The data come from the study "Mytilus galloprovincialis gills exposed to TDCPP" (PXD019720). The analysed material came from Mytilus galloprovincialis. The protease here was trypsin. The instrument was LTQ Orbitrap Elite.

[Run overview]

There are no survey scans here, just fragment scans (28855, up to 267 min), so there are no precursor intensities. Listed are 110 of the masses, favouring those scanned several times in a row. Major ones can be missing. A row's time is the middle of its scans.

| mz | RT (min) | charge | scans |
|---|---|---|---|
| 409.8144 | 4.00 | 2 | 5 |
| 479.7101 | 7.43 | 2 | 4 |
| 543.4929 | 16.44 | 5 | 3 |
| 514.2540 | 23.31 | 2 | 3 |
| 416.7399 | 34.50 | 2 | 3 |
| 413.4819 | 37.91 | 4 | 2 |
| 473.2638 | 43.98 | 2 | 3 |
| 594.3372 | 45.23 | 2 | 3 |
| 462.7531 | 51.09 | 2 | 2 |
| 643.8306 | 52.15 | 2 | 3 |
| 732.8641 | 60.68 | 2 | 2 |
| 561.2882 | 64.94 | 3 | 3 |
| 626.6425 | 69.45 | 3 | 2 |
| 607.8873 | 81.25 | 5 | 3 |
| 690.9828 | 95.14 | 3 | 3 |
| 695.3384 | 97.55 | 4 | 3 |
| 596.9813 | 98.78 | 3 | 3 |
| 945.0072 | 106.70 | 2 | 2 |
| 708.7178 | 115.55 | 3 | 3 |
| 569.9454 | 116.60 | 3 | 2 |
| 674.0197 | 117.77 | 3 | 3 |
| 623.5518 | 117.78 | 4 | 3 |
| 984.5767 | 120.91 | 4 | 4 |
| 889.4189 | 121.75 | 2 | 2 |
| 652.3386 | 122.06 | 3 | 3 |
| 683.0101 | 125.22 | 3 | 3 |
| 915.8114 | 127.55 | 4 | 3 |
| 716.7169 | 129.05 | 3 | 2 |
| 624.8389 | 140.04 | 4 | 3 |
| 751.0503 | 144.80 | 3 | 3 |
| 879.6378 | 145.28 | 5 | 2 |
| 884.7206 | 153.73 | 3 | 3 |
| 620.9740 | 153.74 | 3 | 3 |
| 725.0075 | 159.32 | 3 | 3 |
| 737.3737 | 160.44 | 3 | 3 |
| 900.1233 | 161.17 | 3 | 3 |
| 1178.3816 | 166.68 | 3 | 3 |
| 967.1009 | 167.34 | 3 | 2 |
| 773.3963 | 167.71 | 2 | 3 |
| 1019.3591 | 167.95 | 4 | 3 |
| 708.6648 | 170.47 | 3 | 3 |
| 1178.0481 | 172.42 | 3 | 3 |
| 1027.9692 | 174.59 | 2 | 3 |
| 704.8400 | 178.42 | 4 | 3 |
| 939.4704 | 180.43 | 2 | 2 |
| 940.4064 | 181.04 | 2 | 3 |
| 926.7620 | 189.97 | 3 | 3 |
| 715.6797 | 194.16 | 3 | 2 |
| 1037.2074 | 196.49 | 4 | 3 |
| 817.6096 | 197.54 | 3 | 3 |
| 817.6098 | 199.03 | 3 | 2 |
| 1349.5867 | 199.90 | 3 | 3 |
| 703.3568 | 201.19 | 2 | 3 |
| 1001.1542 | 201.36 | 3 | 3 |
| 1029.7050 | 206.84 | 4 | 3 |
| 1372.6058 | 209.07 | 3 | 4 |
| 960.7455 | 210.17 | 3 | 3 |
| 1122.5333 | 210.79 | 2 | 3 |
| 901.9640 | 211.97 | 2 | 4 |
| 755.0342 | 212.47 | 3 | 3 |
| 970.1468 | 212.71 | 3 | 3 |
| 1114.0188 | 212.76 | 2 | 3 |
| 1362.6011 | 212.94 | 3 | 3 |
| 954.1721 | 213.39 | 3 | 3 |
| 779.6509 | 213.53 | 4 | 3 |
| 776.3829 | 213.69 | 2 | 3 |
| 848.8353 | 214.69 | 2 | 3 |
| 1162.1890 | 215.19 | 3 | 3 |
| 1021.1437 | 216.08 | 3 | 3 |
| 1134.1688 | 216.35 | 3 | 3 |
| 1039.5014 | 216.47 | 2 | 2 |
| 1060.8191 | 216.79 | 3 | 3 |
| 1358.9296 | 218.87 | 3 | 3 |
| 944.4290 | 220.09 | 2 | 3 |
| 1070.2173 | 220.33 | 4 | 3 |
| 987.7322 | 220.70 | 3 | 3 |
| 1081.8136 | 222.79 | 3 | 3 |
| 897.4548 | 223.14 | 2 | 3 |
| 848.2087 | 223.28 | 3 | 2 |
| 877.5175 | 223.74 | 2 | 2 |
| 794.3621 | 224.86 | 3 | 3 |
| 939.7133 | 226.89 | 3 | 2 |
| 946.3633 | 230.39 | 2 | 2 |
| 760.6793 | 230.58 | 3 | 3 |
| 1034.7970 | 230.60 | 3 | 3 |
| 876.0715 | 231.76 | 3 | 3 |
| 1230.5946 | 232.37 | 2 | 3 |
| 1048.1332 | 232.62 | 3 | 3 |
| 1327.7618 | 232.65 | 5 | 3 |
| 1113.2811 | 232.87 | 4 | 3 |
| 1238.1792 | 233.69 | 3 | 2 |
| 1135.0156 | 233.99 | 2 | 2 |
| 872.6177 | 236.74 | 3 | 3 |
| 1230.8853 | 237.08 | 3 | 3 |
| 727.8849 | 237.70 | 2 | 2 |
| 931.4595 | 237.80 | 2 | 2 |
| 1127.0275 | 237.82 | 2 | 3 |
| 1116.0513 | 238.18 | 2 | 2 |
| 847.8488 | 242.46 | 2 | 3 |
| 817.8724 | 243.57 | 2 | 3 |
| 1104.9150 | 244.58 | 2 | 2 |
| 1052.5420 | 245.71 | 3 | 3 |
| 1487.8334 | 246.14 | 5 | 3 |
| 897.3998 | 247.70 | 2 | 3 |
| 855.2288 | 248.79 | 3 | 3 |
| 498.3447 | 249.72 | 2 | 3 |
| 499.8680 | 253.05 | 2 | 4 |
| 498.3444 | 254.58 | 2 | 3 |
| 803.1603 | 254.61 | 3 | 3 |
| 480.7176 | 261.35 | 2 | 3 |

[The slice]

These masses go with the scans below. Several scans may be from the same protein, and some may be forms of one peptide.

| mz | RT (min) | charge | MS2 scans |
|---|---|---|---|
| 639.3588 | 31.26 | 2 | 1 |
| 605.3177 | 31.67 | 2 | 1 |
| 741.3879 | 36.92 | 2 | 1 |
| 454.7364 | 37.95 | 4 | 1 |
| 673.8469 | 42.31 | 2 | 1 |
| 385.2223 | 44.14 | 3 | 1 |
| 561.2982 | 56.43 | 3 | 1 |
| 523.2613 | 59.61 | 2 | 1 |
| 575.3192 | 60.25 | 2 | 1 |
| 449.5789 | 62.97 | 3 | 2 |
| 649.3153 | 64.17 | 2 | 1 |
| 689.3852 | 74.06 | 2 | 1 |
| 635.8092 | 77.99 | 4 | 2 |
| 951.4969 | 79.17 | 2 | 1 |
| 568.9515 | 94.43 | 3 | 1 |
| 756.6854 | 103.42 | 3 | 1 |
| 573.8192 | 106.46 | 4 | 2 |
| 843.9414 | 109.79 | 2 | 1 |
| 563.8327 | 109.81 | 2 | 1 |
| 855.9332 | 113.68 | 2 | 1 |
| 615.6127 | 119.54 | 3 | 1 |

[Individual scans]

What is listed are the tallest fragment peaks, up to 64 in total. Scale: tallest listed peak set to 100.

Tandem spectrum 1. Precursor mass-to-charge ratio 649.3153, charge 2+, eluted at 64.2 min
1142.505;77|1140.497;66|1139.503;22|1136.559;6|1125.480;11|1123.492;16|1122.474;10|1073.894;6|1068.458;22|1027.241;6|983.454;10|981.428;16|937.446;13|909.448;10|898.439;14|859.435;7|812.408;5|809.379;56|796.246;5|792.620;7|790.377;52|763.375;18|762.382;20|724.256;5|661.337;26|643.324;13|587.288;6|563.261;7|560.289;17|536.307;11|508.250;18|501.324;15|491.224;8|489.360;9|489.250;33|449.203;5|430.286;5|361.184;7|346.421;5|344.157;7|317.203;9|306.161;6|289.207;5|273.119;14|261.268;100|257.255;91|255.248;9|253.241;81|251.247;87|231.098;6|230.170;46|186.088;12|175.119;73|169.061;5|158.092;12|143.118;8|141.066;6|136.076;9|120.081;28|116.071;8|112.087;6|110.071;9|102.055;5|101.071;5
Candidate: (tmt)-SGDATEFADR
Match confidence: 0.99
Source protein: Sulfhydryl light chain (MGAL_10B068363, A0A8B6GZU4)
Peaks accounted for: {"y(1)": 175.119, "y(3)": 361.184, "y(4)": 508.250, "y(7)": 809.379, "y(9)": 981.428, "b(1)": 317.203, "b(3)": 489.250, "b(4)": 560.289, "b(5)": 661.337, "b(6)": 790.377, "b(7)": 937.446, "y(1)-NH3": 158.092, "y(2)-NH3": 273.119, "y(3)-NH3": 344.157, "b(5)-H2O": 643.324, "a(1)": 289.207, "a(6)": 762.382, "a(7)": 909.448, "internal-ATEF": 449.203, "Imm-E": 102.055, "Imm-R-NH3": 112.087, "Imm-F": 120.081, "cleaved tag": 230.170}

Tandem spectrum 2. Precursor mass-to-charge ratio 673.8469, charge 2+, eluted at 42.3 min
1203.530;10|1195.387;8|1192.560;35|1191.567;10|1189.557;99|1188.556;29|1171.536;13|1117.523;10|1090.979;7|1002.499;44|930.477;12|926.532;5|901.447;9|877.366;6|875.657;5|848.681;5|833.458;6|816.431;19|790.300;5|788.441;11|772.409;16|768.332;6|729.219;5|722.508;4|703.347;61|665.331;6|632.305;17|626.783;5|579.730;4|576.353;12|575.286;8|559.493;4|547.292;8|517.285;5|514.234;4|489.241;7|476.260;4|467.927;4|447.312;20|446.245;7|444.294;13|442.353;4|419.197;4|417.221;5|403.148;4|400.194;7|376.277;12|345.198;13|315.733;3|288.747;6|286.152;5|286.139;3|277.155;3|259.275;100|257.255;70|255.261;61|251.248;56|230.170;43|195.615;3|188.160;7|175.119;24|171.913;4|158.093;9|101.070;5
Candidate: (tmt)-DTEGALNNQR
Match confidence: 0.99
Source protein: Dystonin (MGAL_10B005240, A0A8B6H9N8)
Peaks accounted for: {"y(1)": 175.119, "y(3)": 417.221, "y(7)": 772.409, "y(8)": 901.447, "y(9)": 1002.499, "b(1)": 345.198, "b(2)": 446.245, "b(3)": 575.286, "b(4)": 632.305, "b(5)": 703.347, "b(6)": 816.431, "b(7)": 930.477, "y(1)-NH3": 158.093, "y(2)-NH3": 286.152, "y(3)-NH3": 400.194, "y(4)-NH3": 514.234, "a(3)": 547.292, "a(6)": 788.441, "precursor-NH3 2+": 665.331, "Imm-Q": 101.070, "cleaved tag": 230.170}

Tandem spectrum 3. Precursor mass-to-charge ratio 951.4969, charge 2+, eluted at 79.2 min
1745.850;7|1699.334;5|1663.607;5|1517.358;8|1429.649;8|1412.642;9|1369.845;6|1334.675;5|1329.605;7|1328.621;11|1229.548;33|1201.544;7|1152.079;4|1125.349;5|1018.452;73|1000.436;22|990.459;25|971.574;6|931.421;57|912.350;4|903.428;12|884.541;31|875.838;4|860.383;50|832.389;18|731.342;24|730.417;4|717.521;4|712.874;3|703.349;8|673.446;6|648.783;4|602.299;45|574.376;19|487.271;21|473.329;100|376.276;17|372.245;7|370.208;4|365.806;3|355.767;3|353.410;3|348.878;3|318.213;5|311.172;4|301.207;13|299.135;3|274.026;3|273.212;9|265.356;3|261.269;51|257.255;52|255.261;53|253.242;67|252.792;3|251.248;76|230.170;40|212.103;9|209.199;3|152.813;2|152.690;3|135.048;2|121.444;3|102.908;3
Candidate: (tmt)-AADDEEASPNVTPK(tmt)
Match confidence: 0.99
Source protein: Radial spoke head 1 homolog (MGAL_10B001811, A0A8B6D4J4)
Peaks accounted for: {"y(1)": 376.276, "y(2)": 473.329, "y(3)": 574.376, "y(4)": 673.446, "y(6)": 884.541, "y(7)": 971.574, "b(1)": 301.207, "b(2)": 372.245, "b(3)": 487.271, "b(4)": 602.299, "b(5)": 731.342, "b(6)": 860.383, "b(7)": 931.421, "b(8)": 1018.452, "b(10)": 1229.548, "b(11)": 1328.621, "b(8)-H2O": 1000.436, "b(12)-NH3": 1412.642, "a(1)": 273.212, "a(5)": 703.349, "a(6)": 832.389, "a(7)": 903.428, "a(8)": 990.459, "internal-PN": 212.103, "internal-SPN": 299.135, "internal-PNV": 311.172, "cleaved tag": 230.170}

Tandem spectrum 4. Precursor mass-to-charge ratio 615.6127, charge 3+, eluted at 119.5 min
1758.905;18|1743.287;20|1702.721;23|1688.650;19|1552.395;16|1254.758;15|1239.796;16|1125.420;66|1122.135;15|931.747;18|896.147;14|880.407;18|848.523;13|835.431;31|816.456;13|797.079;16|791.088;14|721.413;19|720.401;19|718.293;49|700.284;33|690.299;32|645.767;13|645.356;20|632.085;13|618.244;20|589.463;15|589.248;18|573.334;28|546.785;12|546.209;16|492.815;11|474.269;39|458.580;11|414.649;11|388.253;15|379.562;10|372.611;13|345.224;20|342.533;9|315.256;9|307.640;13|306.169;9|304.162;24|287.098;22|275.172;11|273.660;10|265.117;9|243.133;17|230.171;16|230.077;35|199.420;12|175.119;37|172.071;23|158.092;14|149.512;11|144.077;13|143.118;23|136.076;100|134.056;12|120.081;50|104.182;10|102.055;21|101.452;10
Candidate: NRDC(cam)ATYEDFVEGLR
Match confidence: 0.99
Source protein: Sulfhydryl light chain (MGAL_10B060016, A0A8B6FY03)
Peaks accounted for: {"y(1)": 175.119, "y(3)": 345.224, "y(4)": 474.269, "y(5)": 573.334, "y(6)": 720.401, "y(7)": 835.431, "b(4)": 546.209, "b(6)": 718.293, "b(9)": 1125.420, "y(1)-NH3": 158.092, "b(6)-H2O": 700.284, "a(6)": 690.299, "Imm-E": 102.055, "Imm-F": 120.081, "Imm-Y": 136.076}

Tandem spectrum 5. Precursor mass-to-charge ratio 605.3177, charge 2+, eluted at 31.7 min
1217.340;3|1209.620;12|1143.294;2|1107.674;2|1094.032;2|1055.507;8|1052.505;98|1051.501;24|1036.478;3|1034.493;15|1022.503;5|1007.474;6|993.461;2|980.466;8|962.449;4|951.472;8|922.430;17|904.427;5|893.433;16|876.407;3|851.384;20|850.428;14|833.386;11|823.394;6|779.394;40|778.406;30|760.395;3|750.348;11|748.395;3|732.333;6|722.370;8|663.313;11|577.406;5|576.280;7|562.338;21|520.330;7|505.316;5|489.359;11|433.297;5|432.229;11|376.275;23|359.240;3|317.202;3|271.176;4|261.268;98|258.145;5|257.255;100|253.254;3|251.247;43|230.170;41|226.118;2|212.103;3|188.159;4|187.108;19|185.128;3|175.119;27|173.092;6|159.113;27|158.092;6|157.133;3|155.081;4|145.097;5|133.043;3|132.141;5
Candidate: (tmt)-SDGSSSTAIR
Match confidence: 0.75
Source protein: Uncharacterized protein (MGAL_10B075926, A0A8B6CE66), if the peptide is right
Peaks accounted for: {"y(1)": 175.119, "y(3)": 359.240, "y(8)": 778.406, "y(9)": 893.433, "b(1)": 317.202, "b(2)": 432.229, "b(4)": 576.280, "b(5)": 663.313, "b(6)": 750.348, "b(8)": 922.430, "y(1)-NH3": 158.092, "y(2)-NH3": 271.176, "y(8)-H2O": 760.395, "y(9)-NH3": 876.407, "b(6)-H2O": 732.333, "b(7)-H2O": 833.386, "b(8)-H2O": 904.427, "precursor": 1209.620, "cleaved tag": 230.170}

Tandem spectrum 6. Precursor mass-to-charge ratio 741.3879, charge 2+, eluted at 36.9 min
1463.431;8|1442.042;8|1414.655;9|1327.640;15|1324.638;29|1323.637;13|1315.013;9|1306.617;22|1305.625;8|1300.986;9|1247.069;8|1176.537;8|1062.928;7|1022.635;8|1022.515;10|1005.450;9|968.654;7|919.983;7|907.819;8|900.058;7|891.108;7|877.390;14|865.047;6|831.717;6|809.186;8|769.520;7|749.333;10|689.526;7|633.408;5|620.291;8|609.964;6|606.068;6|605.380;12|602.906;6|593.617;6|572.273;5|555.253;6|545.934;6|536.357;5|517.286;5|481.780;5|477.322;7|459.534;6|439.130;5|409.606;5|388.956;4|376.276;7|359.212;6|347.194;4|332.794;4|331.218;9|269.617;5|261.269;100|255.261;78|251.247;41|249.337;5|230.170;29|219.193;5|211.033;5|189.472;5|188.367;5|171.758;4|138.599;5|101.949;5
Candidate: (tmt)-ETC(cam)EQQTK(tmt)
Match confidence: 0.90
Source protein: Mitochondria-eating protein C-terminal domain-containing protein (MGAL_10B059209, A0A8B6EGV7)
Peaks accounted for: {"y(1)": 376.276, "y(2)": 477.322, "y(3)": 605.380, "y(6)": 1022.515, "b(1)": 359.212, "b(3)": 620.291, "b(4)": 749.333, "b(5)": 877.390, "b(6)": 1005.450, "a(1)": 331.218, "cleaved tag": 230.170}

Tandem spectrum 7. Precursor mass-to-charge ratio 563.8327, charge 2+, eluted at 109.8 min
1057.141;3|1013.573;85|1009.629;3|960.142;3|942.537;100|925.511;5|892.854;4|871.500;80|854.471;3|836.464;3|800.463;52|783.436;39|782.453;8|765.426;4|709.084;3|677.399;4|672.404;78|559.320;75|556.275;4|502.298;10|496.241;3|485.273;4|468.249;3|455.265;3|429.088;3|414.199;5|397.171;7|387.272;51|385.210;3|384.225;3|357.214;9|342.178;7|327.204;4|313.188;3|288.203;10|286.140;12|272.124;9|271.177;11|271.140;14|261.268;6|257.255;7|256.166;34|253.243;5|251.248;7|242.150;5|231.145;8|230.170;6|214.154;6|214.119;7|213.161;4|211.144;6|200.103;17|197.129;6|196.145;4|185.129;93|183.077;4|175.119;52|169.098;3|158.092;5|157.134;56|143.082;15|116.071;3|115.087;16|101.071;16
Candidate: IAAAQLGDVLR
Match confidence: 0.99
Source protein: Sulfhydryl light chain (MGAL_10B060016, A0A8B6FY03)
Peaks accounted for: {"y(1)": 175.119, "y(2)": 288.203, "y(3)": 387.272, "y(4)": 502.298, "y(5)": 559.320, "y(6)": 672.404, "y(7)": 800.463, "y(8)": 871.500, "y(9)": 942.537, "y(10)": 1013.573, "b(2)": 185.129, "b(3)": 256.166, "b(4)": 327.204, "b(5)": 455.265, "y(1)-NH3": 158.092, "y(2)-NH3": 271.177, "y(4)-NH3": 485.273, "y(7)-H2O": 782.453, "y(7)-NH3": 783.436, "y(8)-NH3": 854.471, "y(9)-NH3": 925.511, "a(2)": 157.134, "internal-AA-CO": 115.087, "internal-AA": 143.082, "internal-AQ": 200.103, "internal-VL": 213.161, "internal-AAA": 214.119, "internal-QL-CO": 214.154, "internal-QL": 242.150, "internal-AAQ": 271.140, "internal-GDV": 272.124, "internal-LGD": 286.140, "internal-AQL": 313.188, "internal-AAAQ": 342.178, "internal-AAQL": 384.225, "internal-LGDV": 385.210, "internal-QLGD": 414.199, "Imm-Q": 101.071}

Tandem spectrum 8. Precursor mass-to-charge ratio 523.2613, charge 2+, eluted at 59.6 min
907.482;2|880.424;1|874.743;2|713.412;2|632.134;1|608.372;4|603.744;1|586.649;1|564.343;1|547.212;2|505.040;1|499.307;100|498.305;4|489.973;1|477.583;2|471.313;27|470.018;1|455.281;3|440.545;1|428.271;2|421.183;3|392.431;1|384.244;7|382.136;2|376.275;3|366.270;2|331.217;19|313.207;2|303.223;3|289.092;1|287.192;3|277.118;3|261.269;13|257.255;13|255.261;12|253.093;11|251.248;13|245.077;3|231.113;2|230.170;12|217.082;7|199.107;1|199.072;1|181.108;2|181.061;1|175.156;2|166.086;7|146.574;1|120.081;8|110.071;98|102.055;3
Candidate: (tmt)-TPAHDEF
Match confidence: 0.35
Source protein: MIR domain-containing protein (MGAL_10B055906, A0A8B6BQR5), if the peptide is right
Peaks accounted for: {"y(1)": 166.086, "y(4)": 547.212, "b(1)": 331.217, "b(2)": 428.271, "b(3)": 499.307, "y(2)-H2O": 277.118, "a(1)": 303.223, "a(3)": 471.313, "internal-DE-CO": 217.082, "internal-DE": 245.077, "internal-HD": 253.093, "internal-HDE": 382.136, "internal-PAHD": 421.183, "Imm-E": 102.055, "Imm-H": 110.071, "Imm-F": 120.081, "cleaved tag": 230.170}

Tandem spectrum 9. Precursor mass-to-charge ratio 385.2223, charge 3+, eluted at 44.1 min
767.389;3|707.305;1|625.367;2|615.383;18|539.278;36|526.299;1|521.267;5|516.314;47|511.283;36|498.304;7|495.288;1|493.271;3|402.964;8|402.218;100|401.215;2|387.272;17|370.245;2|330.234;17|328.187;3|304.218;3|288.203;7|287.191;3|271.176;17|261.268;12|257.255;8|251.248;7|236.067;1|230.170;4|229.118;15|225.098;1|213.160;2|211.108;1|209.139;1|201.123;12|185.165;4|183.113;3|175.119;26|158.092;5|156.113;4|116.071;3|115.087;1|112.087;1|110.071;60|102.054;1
Candidate: (tmt)-GDHVEVIR
Match confidence: 0.99
Source protein: C1q domain-containing protein (MGAL_10B068460, A0A8B6BRR3)
Peaks accounted for: {"y(1)": 175.119, "y(2)": 288.203, "y(3)": 387.272, "y(4)": 516.314, "y(5)": 615.383, "b(1)": 287.191, "b(2)": 402.218, "b(3)": 539.278, "b(5)": 767.389, "y(1)-NH3": 158.092, "y(2)-NH3": 271.176, "y(3)-NH3": 370.245, "y(4)-H2O": 498.304, "b(3)-H2O": 521.267, "a(3)": 511.283, "internal-VI-CO": 185.165, "internal-VE-CO": 201.123, "internal-VE-H2O": 211.108, "internal-VI": 213.160, "internal-VE": 229.118, "internal-VEV": 328.187, "Imm-E": 102.054, "Imm-H": 110.071, "Imm-R-NH3": 112.087, "cleaved tag": 230.170}

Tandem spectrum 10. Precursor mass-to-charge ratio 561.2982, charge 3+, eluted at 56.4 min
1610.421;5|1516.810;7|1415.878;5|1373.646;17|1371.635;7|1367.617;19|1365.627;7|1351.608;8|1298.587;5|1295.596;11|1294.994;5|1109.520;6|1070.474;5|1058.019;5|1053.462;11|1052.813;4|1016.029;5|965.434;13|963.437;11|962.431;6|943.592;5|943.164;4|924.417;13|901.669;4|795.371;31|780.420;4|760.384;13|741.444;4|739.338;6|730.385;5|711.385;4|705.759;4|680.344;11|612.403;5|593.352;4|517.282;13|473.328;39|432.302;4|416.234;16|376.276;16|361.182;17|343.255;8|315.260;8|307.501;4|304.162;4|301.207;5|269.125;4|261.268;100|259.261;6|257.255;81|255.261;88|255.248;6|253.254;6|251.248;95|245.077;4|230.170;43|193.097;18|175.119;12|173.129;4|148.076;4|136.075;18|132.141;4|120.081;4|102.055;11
Candidate: (tmt)-ADTYDEERPK(tmt)
Match confidence: 0.99
Source protein: VWFA domain-containing protein (MGAL_10B065240, A0A8B6HA57)
Peaks accounted for: {"y(1)": 376.276, "y(2)": 473.328, "b(1)": 301.207, "b(2)": 416.234, "b(3)": 517.282, "b(4)": 680.344, "b(5)": 795.371, "b(6)": 924.417, "b(7)": 1053.462, "y(3)-NH3": 612.403, "y(4)-NH3": 741.444, "Imm-E": 102.055, "Imm-Y": 136.075, "cleaved tag": 230.170}

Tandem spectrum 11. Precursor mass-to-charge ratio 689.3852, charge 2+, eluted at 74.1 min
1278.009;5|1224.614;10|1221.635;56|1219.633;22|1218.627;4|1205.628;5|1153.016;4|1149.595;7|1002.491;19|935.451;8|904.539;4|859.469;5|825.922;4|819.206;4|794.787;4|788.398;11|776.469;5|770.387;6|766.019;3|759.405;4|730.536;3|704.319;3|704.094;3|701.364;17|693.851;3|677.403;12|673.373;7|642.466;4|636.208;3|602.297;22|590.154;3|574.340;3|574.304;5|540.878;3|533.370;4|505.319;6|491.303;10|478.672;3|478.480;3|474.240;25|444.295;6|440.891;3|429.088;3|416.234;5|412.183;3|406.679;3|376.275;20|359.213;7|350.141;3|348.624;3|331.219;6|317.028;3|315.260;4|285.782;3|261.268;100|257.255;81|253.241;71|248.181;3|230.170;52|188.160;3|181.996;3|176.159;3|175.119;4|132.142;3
Candidate: (tmt)-EDQVSVDK(tmt)
Match confidence: 0.99
Source protein: Large ribosomal subunit protein eL6 (MGAL_10B089532, A0A8B6EI40)
Peaks accounted for: {"y(1)": 376.275, "y(2)": 491.303, "y(4)": 677.403, "y(5)": 776.469, "y(6)": 904.539, "b(1)": 359.213, "b(2)": 474.240, "b(3)": 602.297, "b(4)": 701.364, "b(5)": 788.398, "b(7)": 1002.491, "b(5)-H2O": 770.387, "a(1)": 331.219, "a(3)": 574.304, "a(4)": 673.373, "cleaved tag": 230.170}

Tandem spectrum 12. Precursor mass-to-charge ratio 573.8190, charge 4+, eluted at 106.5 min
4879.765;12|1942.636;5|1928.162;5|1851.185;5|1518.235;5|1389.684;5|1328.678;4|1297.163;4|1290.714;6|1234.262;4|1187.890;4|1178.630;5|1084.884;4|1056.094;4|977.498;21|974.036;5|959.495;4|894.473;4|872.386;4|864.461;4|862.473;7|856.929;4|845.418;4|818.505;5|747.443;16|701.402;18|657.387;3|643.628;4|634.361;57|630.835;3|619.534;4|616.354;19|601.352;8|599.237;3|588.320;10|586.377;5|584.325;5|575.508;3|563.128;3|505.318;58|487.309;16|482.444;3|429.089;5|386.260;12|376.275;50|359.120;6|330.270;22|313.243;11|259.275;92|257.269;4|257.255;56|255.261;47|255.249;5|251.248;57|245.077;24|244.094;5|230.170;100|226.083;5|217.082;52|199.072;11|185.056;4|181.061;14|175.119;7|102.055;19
Candidate: DENEK(tmt)LK(tmt)DDLEEK(tmt)
Match confidence: 0.99
Source protein: Tropomyosin (MGAL_10B038529, A0A8B6F509)
Peaks accounted for: {"y(1)": 376.275, "y(2)": 505.318, "y(3)": 634.361, "y(4)": 747.443, "y(5)": 862.473, "y(6)": 977.498, "b(2)": 245.077, "b(3)": 359.120, "b(5)": 845.418, "b(11) 2+": 894.473, "y(2)-H2O": 487.309, "y(3)-H2O": 616.354, "y(6)-H2O": 959.495, "a(2)": 217.082, "internal-LK(tmt)D": 586.377, "internal-K(tmt)DD": 588.320, "internal-NEK(tmt)": 601.352, "internal-LK(tmt)DD": 701.402, "Imm-E": 102.055, "cleaved tag": 230.170}

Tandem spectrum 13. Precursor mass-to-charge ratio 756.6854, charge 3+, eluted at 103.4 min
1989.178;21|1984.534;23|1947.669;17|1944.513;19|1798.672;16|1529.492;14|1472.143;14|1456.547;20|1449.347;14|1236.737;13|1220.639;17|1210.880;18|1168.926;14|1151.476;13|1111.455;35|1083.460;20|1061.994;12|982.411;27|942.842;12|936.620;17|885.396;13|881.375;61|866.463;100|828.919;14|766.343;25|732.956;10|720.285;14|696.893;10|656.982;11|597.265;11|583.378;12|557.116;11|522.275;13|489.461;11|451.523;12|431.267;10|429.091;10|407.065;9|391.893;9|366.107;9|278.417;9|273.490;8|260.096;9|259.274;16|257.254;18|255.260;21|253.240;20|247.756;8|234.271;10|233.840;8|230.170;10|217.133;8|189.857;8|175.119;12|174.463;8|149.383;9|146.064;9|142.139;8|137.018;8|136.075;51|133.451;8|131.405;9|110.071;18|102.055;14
Candidate: (tmt)-EYEDDTEYQPFVHNPR
Match confidence: 0.90
Source protein: Cleavage and polyadenylation specificity factor subunit 3 (MGAL_10B065064, A0A8B6FLW9)
Peaks accounted for: {"y(1)": 175.119, "y(7)": 866.463, "b(2)": 522.275, "b(4)": 766.343, "b(5)": 881.375, "b(6)": 982.411, "b(7)": 1111.455, "a(7)": 1083.460, "Imm-E": 102.055, "Imm-H": 110.071, "Imm-Y": 136.075, "cleaved tag": 230.170}

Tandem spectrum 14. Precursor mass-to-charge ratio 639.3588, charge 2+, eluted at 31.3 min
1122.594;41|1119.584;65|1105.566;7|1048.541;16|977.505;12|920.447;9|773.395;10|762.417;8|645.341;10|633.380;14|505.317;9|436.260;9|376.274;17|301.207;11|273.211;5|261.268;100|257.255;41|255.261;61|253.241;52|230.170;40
Candidate: (tmt)-ASQEQEK(tmt)
Match confidence: 0.99
Source protein: eIF4G (A0A140D2S1)
Peaks accounted for: {"y(1)": 376.274, "y(2)": 505.317, "y(3)": 633.380, "y(4)": 762.417, "y(6)": 977.505, "b(1)": 301.207, "b(4)": 645.341, "b(5)": 773.395, "a(1)": 273.211, "cleaved tag": 230.170}

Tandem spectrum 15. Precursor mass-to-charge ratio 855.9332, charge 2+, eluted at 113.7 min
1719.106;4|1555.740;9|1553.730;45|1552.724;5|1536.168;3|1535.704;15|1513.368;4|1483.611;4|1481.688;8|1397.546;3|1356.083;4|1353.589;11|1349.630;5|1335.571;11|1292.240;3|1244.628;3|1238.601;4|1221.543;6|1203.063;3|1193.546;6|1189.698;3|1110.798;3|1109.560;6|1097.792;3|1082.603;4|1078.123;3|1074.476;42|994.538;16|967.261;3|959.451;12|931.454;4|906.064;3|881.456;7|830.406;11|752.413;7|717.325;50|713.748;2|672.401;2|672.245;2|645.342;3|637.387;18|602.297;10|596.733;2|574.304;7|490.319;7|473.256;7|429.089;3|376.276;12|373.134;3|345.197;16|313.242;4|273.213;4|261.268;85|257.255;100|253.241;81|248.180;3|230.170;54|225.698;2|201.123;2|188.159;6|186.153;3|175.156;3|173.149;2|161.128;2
Candidate: (tmt)-DQEDLEDFNK(tmt)
Match confidence: 0.99
Source protein: Reticulocalbin-3 (MGAL_10B027368, A0A8B6F3F2)
Peaks accounted for: {"y(1)": 376.276, "y(2)": 490.319, "y(3)": 637.387, "y(4)": 752.413, "y(5)": 881.456, "y(6)": 994.538, "y(7)": 1109.560, "y(8)": 1238.601, "b(1)": 345.197, "b(2)": 473.256, "b(3)": 602.297, "b(4)": 717.325, "b(5)": 830.406, "b(6)": 959.451, "b(7)": 1074.476, "b(8)": 1221.543, "y(9)-NH3": 1349.630, "a(3)": 574.304, "a(6)": 931.454, "a(8)": 1193.546, "internal-QED": 373.134, "cleaved tag": 230.170}

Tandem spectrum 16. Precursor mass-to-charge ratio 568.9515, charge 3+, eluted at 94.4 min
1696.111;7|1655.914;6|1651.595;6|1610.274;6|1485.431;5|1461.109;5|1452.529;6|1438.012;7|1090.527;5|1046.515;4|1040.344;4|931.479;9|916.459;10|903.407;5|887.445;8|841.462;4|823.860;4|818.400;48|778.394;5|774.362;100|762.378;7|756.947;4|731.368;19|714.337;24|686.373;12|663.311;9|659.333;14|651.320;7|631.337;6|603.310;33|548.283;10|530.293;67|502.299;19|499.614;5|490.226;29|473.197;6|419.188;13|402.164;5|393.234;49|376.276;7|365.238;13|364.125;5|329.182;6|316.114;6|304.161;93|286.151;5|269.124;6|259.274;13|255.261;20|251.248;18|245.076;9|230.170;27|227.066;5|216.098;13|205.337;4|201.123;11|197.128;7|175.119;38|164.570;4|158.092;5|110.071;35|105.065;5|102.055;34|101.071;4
Candidate: (tmt)-YHEDLSQLADER
Match confidence: 0.99
Source protein: Uncharacterized protein (MGAL_10B080878, A0A8B6C6B4)
Peaks accounted for: {"y(1)": 175.119, "y(2)": 304.161, "y(3)": 419.188, "y(4)": 490.226, "y(5)": 603.310, "y(6)": 731.368, "y(7)": 818.400, "y(8)": 931.479, "y(9)": 1046.515, "b(1)": 393.234, "b(2)": 530.293, "b(3)": 659.333, "b(4)": 774.362, "b(5)": 887.445, "y(1)-NH3": 158.092, "y(2)-H2O": 286.151, "y(3)-NH3": 402.164, "y(4)-NH3": 473.197, "y(6)-NH3": 714.337, "a(1)": 365.238, "a(2)": 502.299, "a(3)": 631.337, "internal-LS": 201.123, "internal-SQ": 216.098, "internal-ED-H2O": 227.066, "internal-ED": 245.076, "internal-ADE": 316.114, "internal-LSQ": 329.182, "Imm-Q": 101.071, "Imm-E": 102.055, "Imm-H": 110.071, "cleaved tag": 230.170}

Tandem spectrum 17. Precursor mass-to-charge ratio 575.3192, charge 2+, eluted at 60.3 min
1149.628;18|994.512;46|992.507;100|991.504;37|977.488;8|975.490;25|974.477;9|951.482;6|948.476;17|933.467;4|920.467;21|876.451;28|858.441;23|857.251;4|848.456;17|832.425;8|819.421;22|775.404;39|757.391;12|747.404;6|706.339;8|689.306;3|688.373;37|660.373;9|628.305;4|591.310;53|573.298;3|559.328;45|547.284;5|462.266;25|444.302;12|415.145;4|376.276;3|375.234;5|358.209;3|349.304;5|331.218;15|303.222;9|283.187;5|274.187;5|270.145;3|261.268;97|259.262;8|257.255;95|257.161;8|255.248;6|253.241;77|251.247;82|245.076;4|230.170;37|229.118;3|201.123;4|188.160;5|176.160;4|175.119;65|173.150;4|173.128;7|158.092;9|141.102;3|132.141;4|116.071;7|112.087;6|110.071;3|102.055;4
Candidate: (tmt)-TLDESTVR
Match confidence: 0.99
Source protein: glutamine--fructose-6-phosphate transaminase (isomerizing) (MGAL_10B021185, A0A8B6EZL0)
Peaks accounted for: {"y(1)": 175.119, "y(2)": 274.187, "y(3)": 375.234, "y(4)": 462.266, "y(5)": 591.310, "y(6)": 706.339, "y(7)": 819.421, "b(1)": 331.218, "b(2)": 444.302, "b(3)": 559.328, "b(4)": 688.373, "b(5)": 775.404, "b(6)": 876.451, "y(1)-NH3": 158.092, "y(2)-NH3": 257.161, "y(3)-NH3": 358.209, "y(5)-H2O": 573.298, "y(6)-NH3": 689.306, "b(5)-H2O": 757.391, "b(6)-H2O": 858.441, "a(1)": 303.222, "a(4)": 660.373, "a(5)": 747.404, "a(6)": 848.456, "precursor": 1149.628, "Imm-E": 102.055, "Imm-R-NH3": 112.087, "cleaved tag": 230.170}

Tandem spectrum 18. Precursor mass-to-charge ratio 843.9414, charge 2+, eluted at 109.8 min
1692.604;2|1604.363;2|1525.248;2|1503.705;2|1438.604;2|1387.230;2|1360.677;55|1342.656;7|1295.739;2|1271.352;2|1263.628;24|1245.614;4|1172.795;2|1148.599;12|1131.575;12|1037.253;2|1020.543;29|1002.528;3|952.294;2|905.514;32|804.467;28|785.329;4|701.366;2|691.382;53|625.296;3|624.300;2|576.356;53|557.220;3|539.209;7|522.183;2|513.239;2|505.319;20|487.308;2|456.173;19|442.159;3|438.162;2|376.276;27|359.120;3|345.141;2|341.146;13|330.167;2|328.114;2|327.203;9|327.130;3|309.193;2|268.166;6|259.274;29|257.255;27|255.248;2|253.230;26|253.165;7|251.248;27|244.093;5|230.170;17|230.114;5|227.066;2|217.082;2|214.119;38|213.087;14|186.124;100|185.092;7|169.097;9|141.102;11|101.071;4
Candidate: unknown

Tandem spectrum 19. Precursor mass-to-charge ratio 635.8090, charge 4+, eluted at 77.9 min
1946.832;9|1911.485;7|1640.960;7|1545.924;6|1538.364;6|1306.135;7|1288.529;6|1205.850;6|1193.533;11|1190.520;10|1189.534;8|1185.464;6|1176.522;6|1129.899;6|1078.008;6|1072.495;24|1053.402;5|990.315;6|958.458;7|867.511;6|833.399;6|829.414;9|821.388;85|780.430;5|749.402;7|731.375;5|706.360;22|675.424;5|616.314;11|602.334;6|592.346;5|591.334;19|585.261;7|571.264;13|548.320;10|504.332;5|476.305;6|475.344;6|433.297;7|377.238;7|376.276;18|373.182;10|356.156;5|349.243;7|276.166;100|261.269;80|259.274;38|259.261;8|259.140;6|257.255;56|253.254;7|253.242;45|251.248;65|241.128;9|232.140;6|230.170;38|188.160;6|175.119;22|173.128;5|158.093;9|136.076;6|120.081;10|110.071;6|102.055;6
Candidate: (tmt)-FVDDDTRDPDEEEK(tmt)DTR
Match confidence: 0.90
Source protein: WW domain-binding protein 11 (MGAL_10B027018, A0A8B6D1K9)
Peaks accounted for: {"y(1)": 175.119, "y(2)": 276.166, "b(1)": 377.238, "b(2)": 476.305, "b(3)": 591.334, "b(4)": 706.360, "b(5)": 821.388, "y(1)-NH3": 158.093, "y(2)-NH3": 259.140, "y(3)-H2O": 373.182, "a(1)": 349.243, "internal-EK(tmt)D": 602.334, "internal-EEK(tmt)D": 731.375, "Imm-E": 102.055, "Imm-F": 120.081, "cleaved tag": 230.170}

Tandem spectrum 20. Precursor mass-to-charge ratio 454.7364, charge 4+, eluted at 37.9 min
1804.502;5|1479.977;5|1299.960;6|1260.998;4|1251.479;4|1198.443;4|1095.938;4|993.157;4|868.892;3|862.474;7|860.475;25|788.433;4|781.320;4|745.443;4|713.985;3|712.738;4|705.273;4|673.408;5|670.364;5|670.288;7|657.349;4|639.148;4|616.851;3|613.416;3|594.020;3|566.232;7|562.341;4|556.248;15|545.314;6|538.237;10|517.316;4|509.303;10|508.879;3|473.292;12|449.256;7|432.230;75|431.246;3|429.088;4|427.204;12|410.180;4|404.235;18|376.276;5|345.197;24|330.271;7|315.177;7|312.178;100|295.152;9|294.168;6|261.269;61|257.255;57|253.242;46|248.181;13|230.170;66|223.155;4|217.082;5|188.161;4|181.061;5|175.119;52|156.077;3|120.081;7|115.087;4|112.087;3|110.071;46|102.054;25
Candidate: (tmt)-DSIK(tmt)DENEDHR
Match confidence: 0.99
Source protein: glutamine--fructose-6-phosphate transaminase (isomerizing) (MGAL_10B021185, A0A8B6EZL0)
Peaks accounted for: {"y(1)": 175.119, "y(2)": 312.178, "y(3)": 427.204, "y(4)": 556.248, "y(5)": 670.288, "b(1)": 345.197, "b(2)": 432.230, "b(3)": 545.314, "b(5) 2+": 509.303, "y(2)-H2O": 294.168, "y(2)-NH3": 295.152, "y(3)-NH3": 410.180, "y(4)-H2O": 538.237, "y(6)-H2O": 781.320, "a(2)": 404.235, "a(3)": 517.316, "internal-K(tmt)D": 473.292, "internal-SIK(tmt)D": 673.408, "Imm-E": 102.054, "Imm-H": 110.071, "Imm-R-NH3": 112.087, "cleaved tag": 230.170}

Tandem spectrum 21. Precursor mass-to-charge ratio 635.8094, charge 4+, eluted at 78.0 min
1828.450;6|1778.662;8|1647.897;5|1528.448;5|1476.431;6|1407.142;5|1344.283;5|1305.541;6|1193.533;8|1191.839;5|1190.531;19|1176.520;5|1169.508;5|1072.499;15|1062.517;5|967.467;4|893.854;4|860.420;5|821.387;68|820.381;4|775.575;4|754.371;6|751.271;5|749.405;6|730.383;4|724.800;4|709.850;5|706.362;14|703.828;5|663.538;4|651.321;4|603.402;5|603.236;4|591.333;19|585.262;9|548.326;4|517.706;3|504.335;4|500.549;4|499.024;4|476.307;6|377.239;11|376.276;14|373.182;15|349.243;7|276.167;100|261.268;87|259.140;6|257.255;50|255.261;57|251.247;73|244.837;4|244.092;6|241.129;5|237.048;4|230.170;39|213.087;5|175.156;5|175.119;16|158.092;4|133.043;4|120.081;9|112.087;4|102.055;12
Same precursor as scan 19 and at about the same time. Shared peaks include scan 19's b(1), b(2), b(3), b(4), b(5), y(1) and y(2).
Candidate: (tmt)-FVDDDTRDPDEEEK(tmt)DTR
Match confidence: 0.90
Source protein: WW domain-binding protein 11 (MGAL_10B027018, A0A8B6D1K9)
Peaks accounted for: {"y(1)": 175.119, "y(2)": 276.167, "y(12) 2+": 860.420, "b(1)": 377.239, "b(2)": 476.307, "b(3)": 591.333, "b(4)": 706.362, "b(5)": 821.387, "y(1)-NH3": 158.092, "y(2)-NH3": 259.140, "y(3)-H2O": 373.182, "a(1)": 349.243, "Imm-E": 102.055, "Imm-R-NH3": 112.087, "Imm-F": 120.081, "cleaved tag": 230.170}

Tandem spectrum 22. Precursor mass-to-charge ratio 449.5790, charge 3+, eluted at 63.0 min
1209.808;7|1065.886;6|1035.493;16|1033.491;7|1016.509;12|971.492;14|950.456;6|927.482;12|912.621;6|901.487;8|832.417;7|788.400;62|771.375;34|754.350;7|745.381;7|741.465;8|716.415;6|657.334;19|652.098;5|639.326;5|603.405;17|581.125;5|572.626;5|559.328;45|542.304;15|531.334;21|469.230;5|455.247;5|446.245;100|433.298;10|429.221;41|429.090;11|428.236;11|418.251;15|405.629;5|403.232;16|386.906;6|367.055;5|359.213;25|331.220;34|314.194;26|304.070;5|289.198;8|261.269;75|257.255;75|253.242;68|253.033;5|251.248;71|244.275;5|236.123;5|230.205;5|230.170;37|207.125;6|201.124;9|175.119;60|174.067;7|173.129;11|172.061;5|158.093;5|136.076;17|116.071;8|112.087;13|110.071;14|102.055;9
Candidate: (tmt)-ESLNDLDRR
Match confidence: 0.99
Source protein: Dystonin (MGAL_10B005240, A0A8B6H9N8)
Peaks accounted for: {"y(1)": 175.119, "y(2)": 331.220, "b(1)": 359.213, "b(2)": 446.245, "b(3)": 559.328, "b(5)": 788.400, "b(6)": 901.487, "b(7)": 1016.509, "y(1)-NH3": 158.093, "y(2)-NH3": 314.194, "y(3)-NH3": 429.221, "y(4)-NH3": 542.304, "y(5)-NH3": 657.334, "y(8)-NH3": 971.492, "b(2)-H2O": 428.236, "b(5)-NH3": 771.375, "a(2)": 418.251, "a(3)": 531.334, "internal-SL-CO": 173.129, "internal-SL": 201.124, "Imm-E": 102.055, "Imm-R-NH3": 112.087, "cleaved tag": 230.170}

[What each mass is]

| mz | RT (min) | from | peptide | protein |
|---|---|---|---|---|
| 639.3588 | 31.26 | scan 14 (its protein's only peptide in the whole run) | (tmt)-ASQEQEK(tmt) | eIF4G (A0A140D2S1) (rests on one peptide) |
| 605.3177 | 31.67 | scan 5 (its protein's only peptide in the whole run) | (tmt)-SDGSSSTAIR (uncertain) | Uncharacterized protein (A0A8B6CE66), if the peptide is right (rests on one peptide) |
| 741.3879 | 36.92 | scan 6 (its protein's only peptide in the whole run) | (tmt)-ETC(cam)EQQTK(tmt) | Mitochondria-eating protein C-terminal domain-containing protein (A0A8B6EGV7) (rests on one peptide) |
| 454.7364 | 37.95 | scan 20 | (tmt)-DSIK(tmt)DENEDHR | glutamine--fructose-6-phosphate transaminase (isomerizing) (A0A8B6EZL0) |
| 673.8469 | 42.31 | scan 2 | (tmt)-DTEGALNNQR | Dystonin (A0A8B6H9N8) |
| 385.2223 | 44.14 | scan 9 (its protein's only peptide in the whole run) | (tmt)-GDHVEVIR | C1q domain-containing protein (A0A8B6BRR3) (rests on one peptide) |
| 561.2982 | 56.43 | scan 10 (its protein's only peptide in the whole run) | (tmt)-ADTYDEERPK(tmt) | VWFA domain-containing protein (A0A8B6HA57) (rests on one peptide) |
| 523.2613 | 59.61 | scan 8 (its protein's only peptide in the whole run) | (tmt)-TPAHDEF (only a guess) | MIR domain-containing protein (A0A8B6BQR5), if the peptide is right (rests on one peptide) |
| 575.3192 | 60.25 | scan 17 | (tmt)-TLDESTVR | glutamine--fructose-6-phosphate transaminase (isomerizing) (A0A8B6EZL0) |
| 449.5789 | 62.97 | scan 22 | (tmt)-ESLNDLDRR | Dystonin (A0A8B6H9N8) |
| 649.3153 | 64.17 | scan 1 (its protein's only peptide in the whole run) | (tmt)-SGDATEFADR | Sulfhydryl light chain (A0A8B6GZU4) (rests on one peptide) |
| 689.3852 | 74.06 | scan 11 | (tmt)-EDQVSVDK(tmt) | Large ribosomal subunit protein eL6 (A0A8B6EI40) |
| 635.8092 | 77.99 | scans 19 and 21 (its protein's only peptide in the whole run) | (tmt)-FVDDDTRDPDEEEK(tmt)DTR | WW domain-binding protein 11 (A0A8B6D1K9) (rests on one peptide) |
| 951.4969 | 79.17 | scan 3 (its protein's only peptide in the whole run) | (tmt)-AADDEEASPNVTPK(tmt) | Radial spoke head 1 homolog (A0A8B6D4J4) (rests on one peptide) |
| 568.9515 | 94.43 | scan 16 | (tmt)-YHEDLSQLADER | Uncharacterized protein (A0A8B6C6B4) |
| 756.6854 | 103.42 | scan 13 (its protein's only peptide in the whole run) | (tmt)-EYEDDTEYQPFVHNPR | Cleavage and polyadenylation specificity factor subunit 3 (A0A8B6FLW9) (rests on one peptide) |
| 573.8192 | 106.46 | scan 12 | DENEK(tmt)LK(tmt)DDLEEK(tmt) | Tropomyosin (A0A8B6F509) |
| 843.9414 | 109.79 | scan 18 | no label | - |
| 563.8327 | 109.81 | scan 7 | IAAAQLGDVLR | Sulfhydryl light chain (A0A8B6FY03) |
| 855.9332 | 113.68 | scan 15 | (tmt)-DQEDLEDFNK(tmt) | Reticulocalbin-3 (A0A8B6F3F2) |
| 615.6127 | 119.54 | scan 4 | NRDC(cam)ATYEDFVEGLR | Sulfhydryl light chain (A0A8B6FY03) |

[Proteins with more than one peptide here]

- Scans 2 and 22: 2 peptides of Dystonin (MGAL_10B005240, A0A8B6H9N8). These scans cover residues 2104-2113 and 2273-2281 of its 5335 residues.
- Scans 4 and 7: 2 peptides of Sulfhydryl light chain (MGAL_10B060016, A0A8B6FY03). These scans cover residues 28-38 and 77-91 of its 148 residues.
- Scans 17 and 20: 2 peptides of glutamine--fructose-6-phosphate transaminase (isomerizing) (MGAL_10B021185, A0A8B6EZL0). These scans cover residues 71-81 and 146-153 of its 530 residues.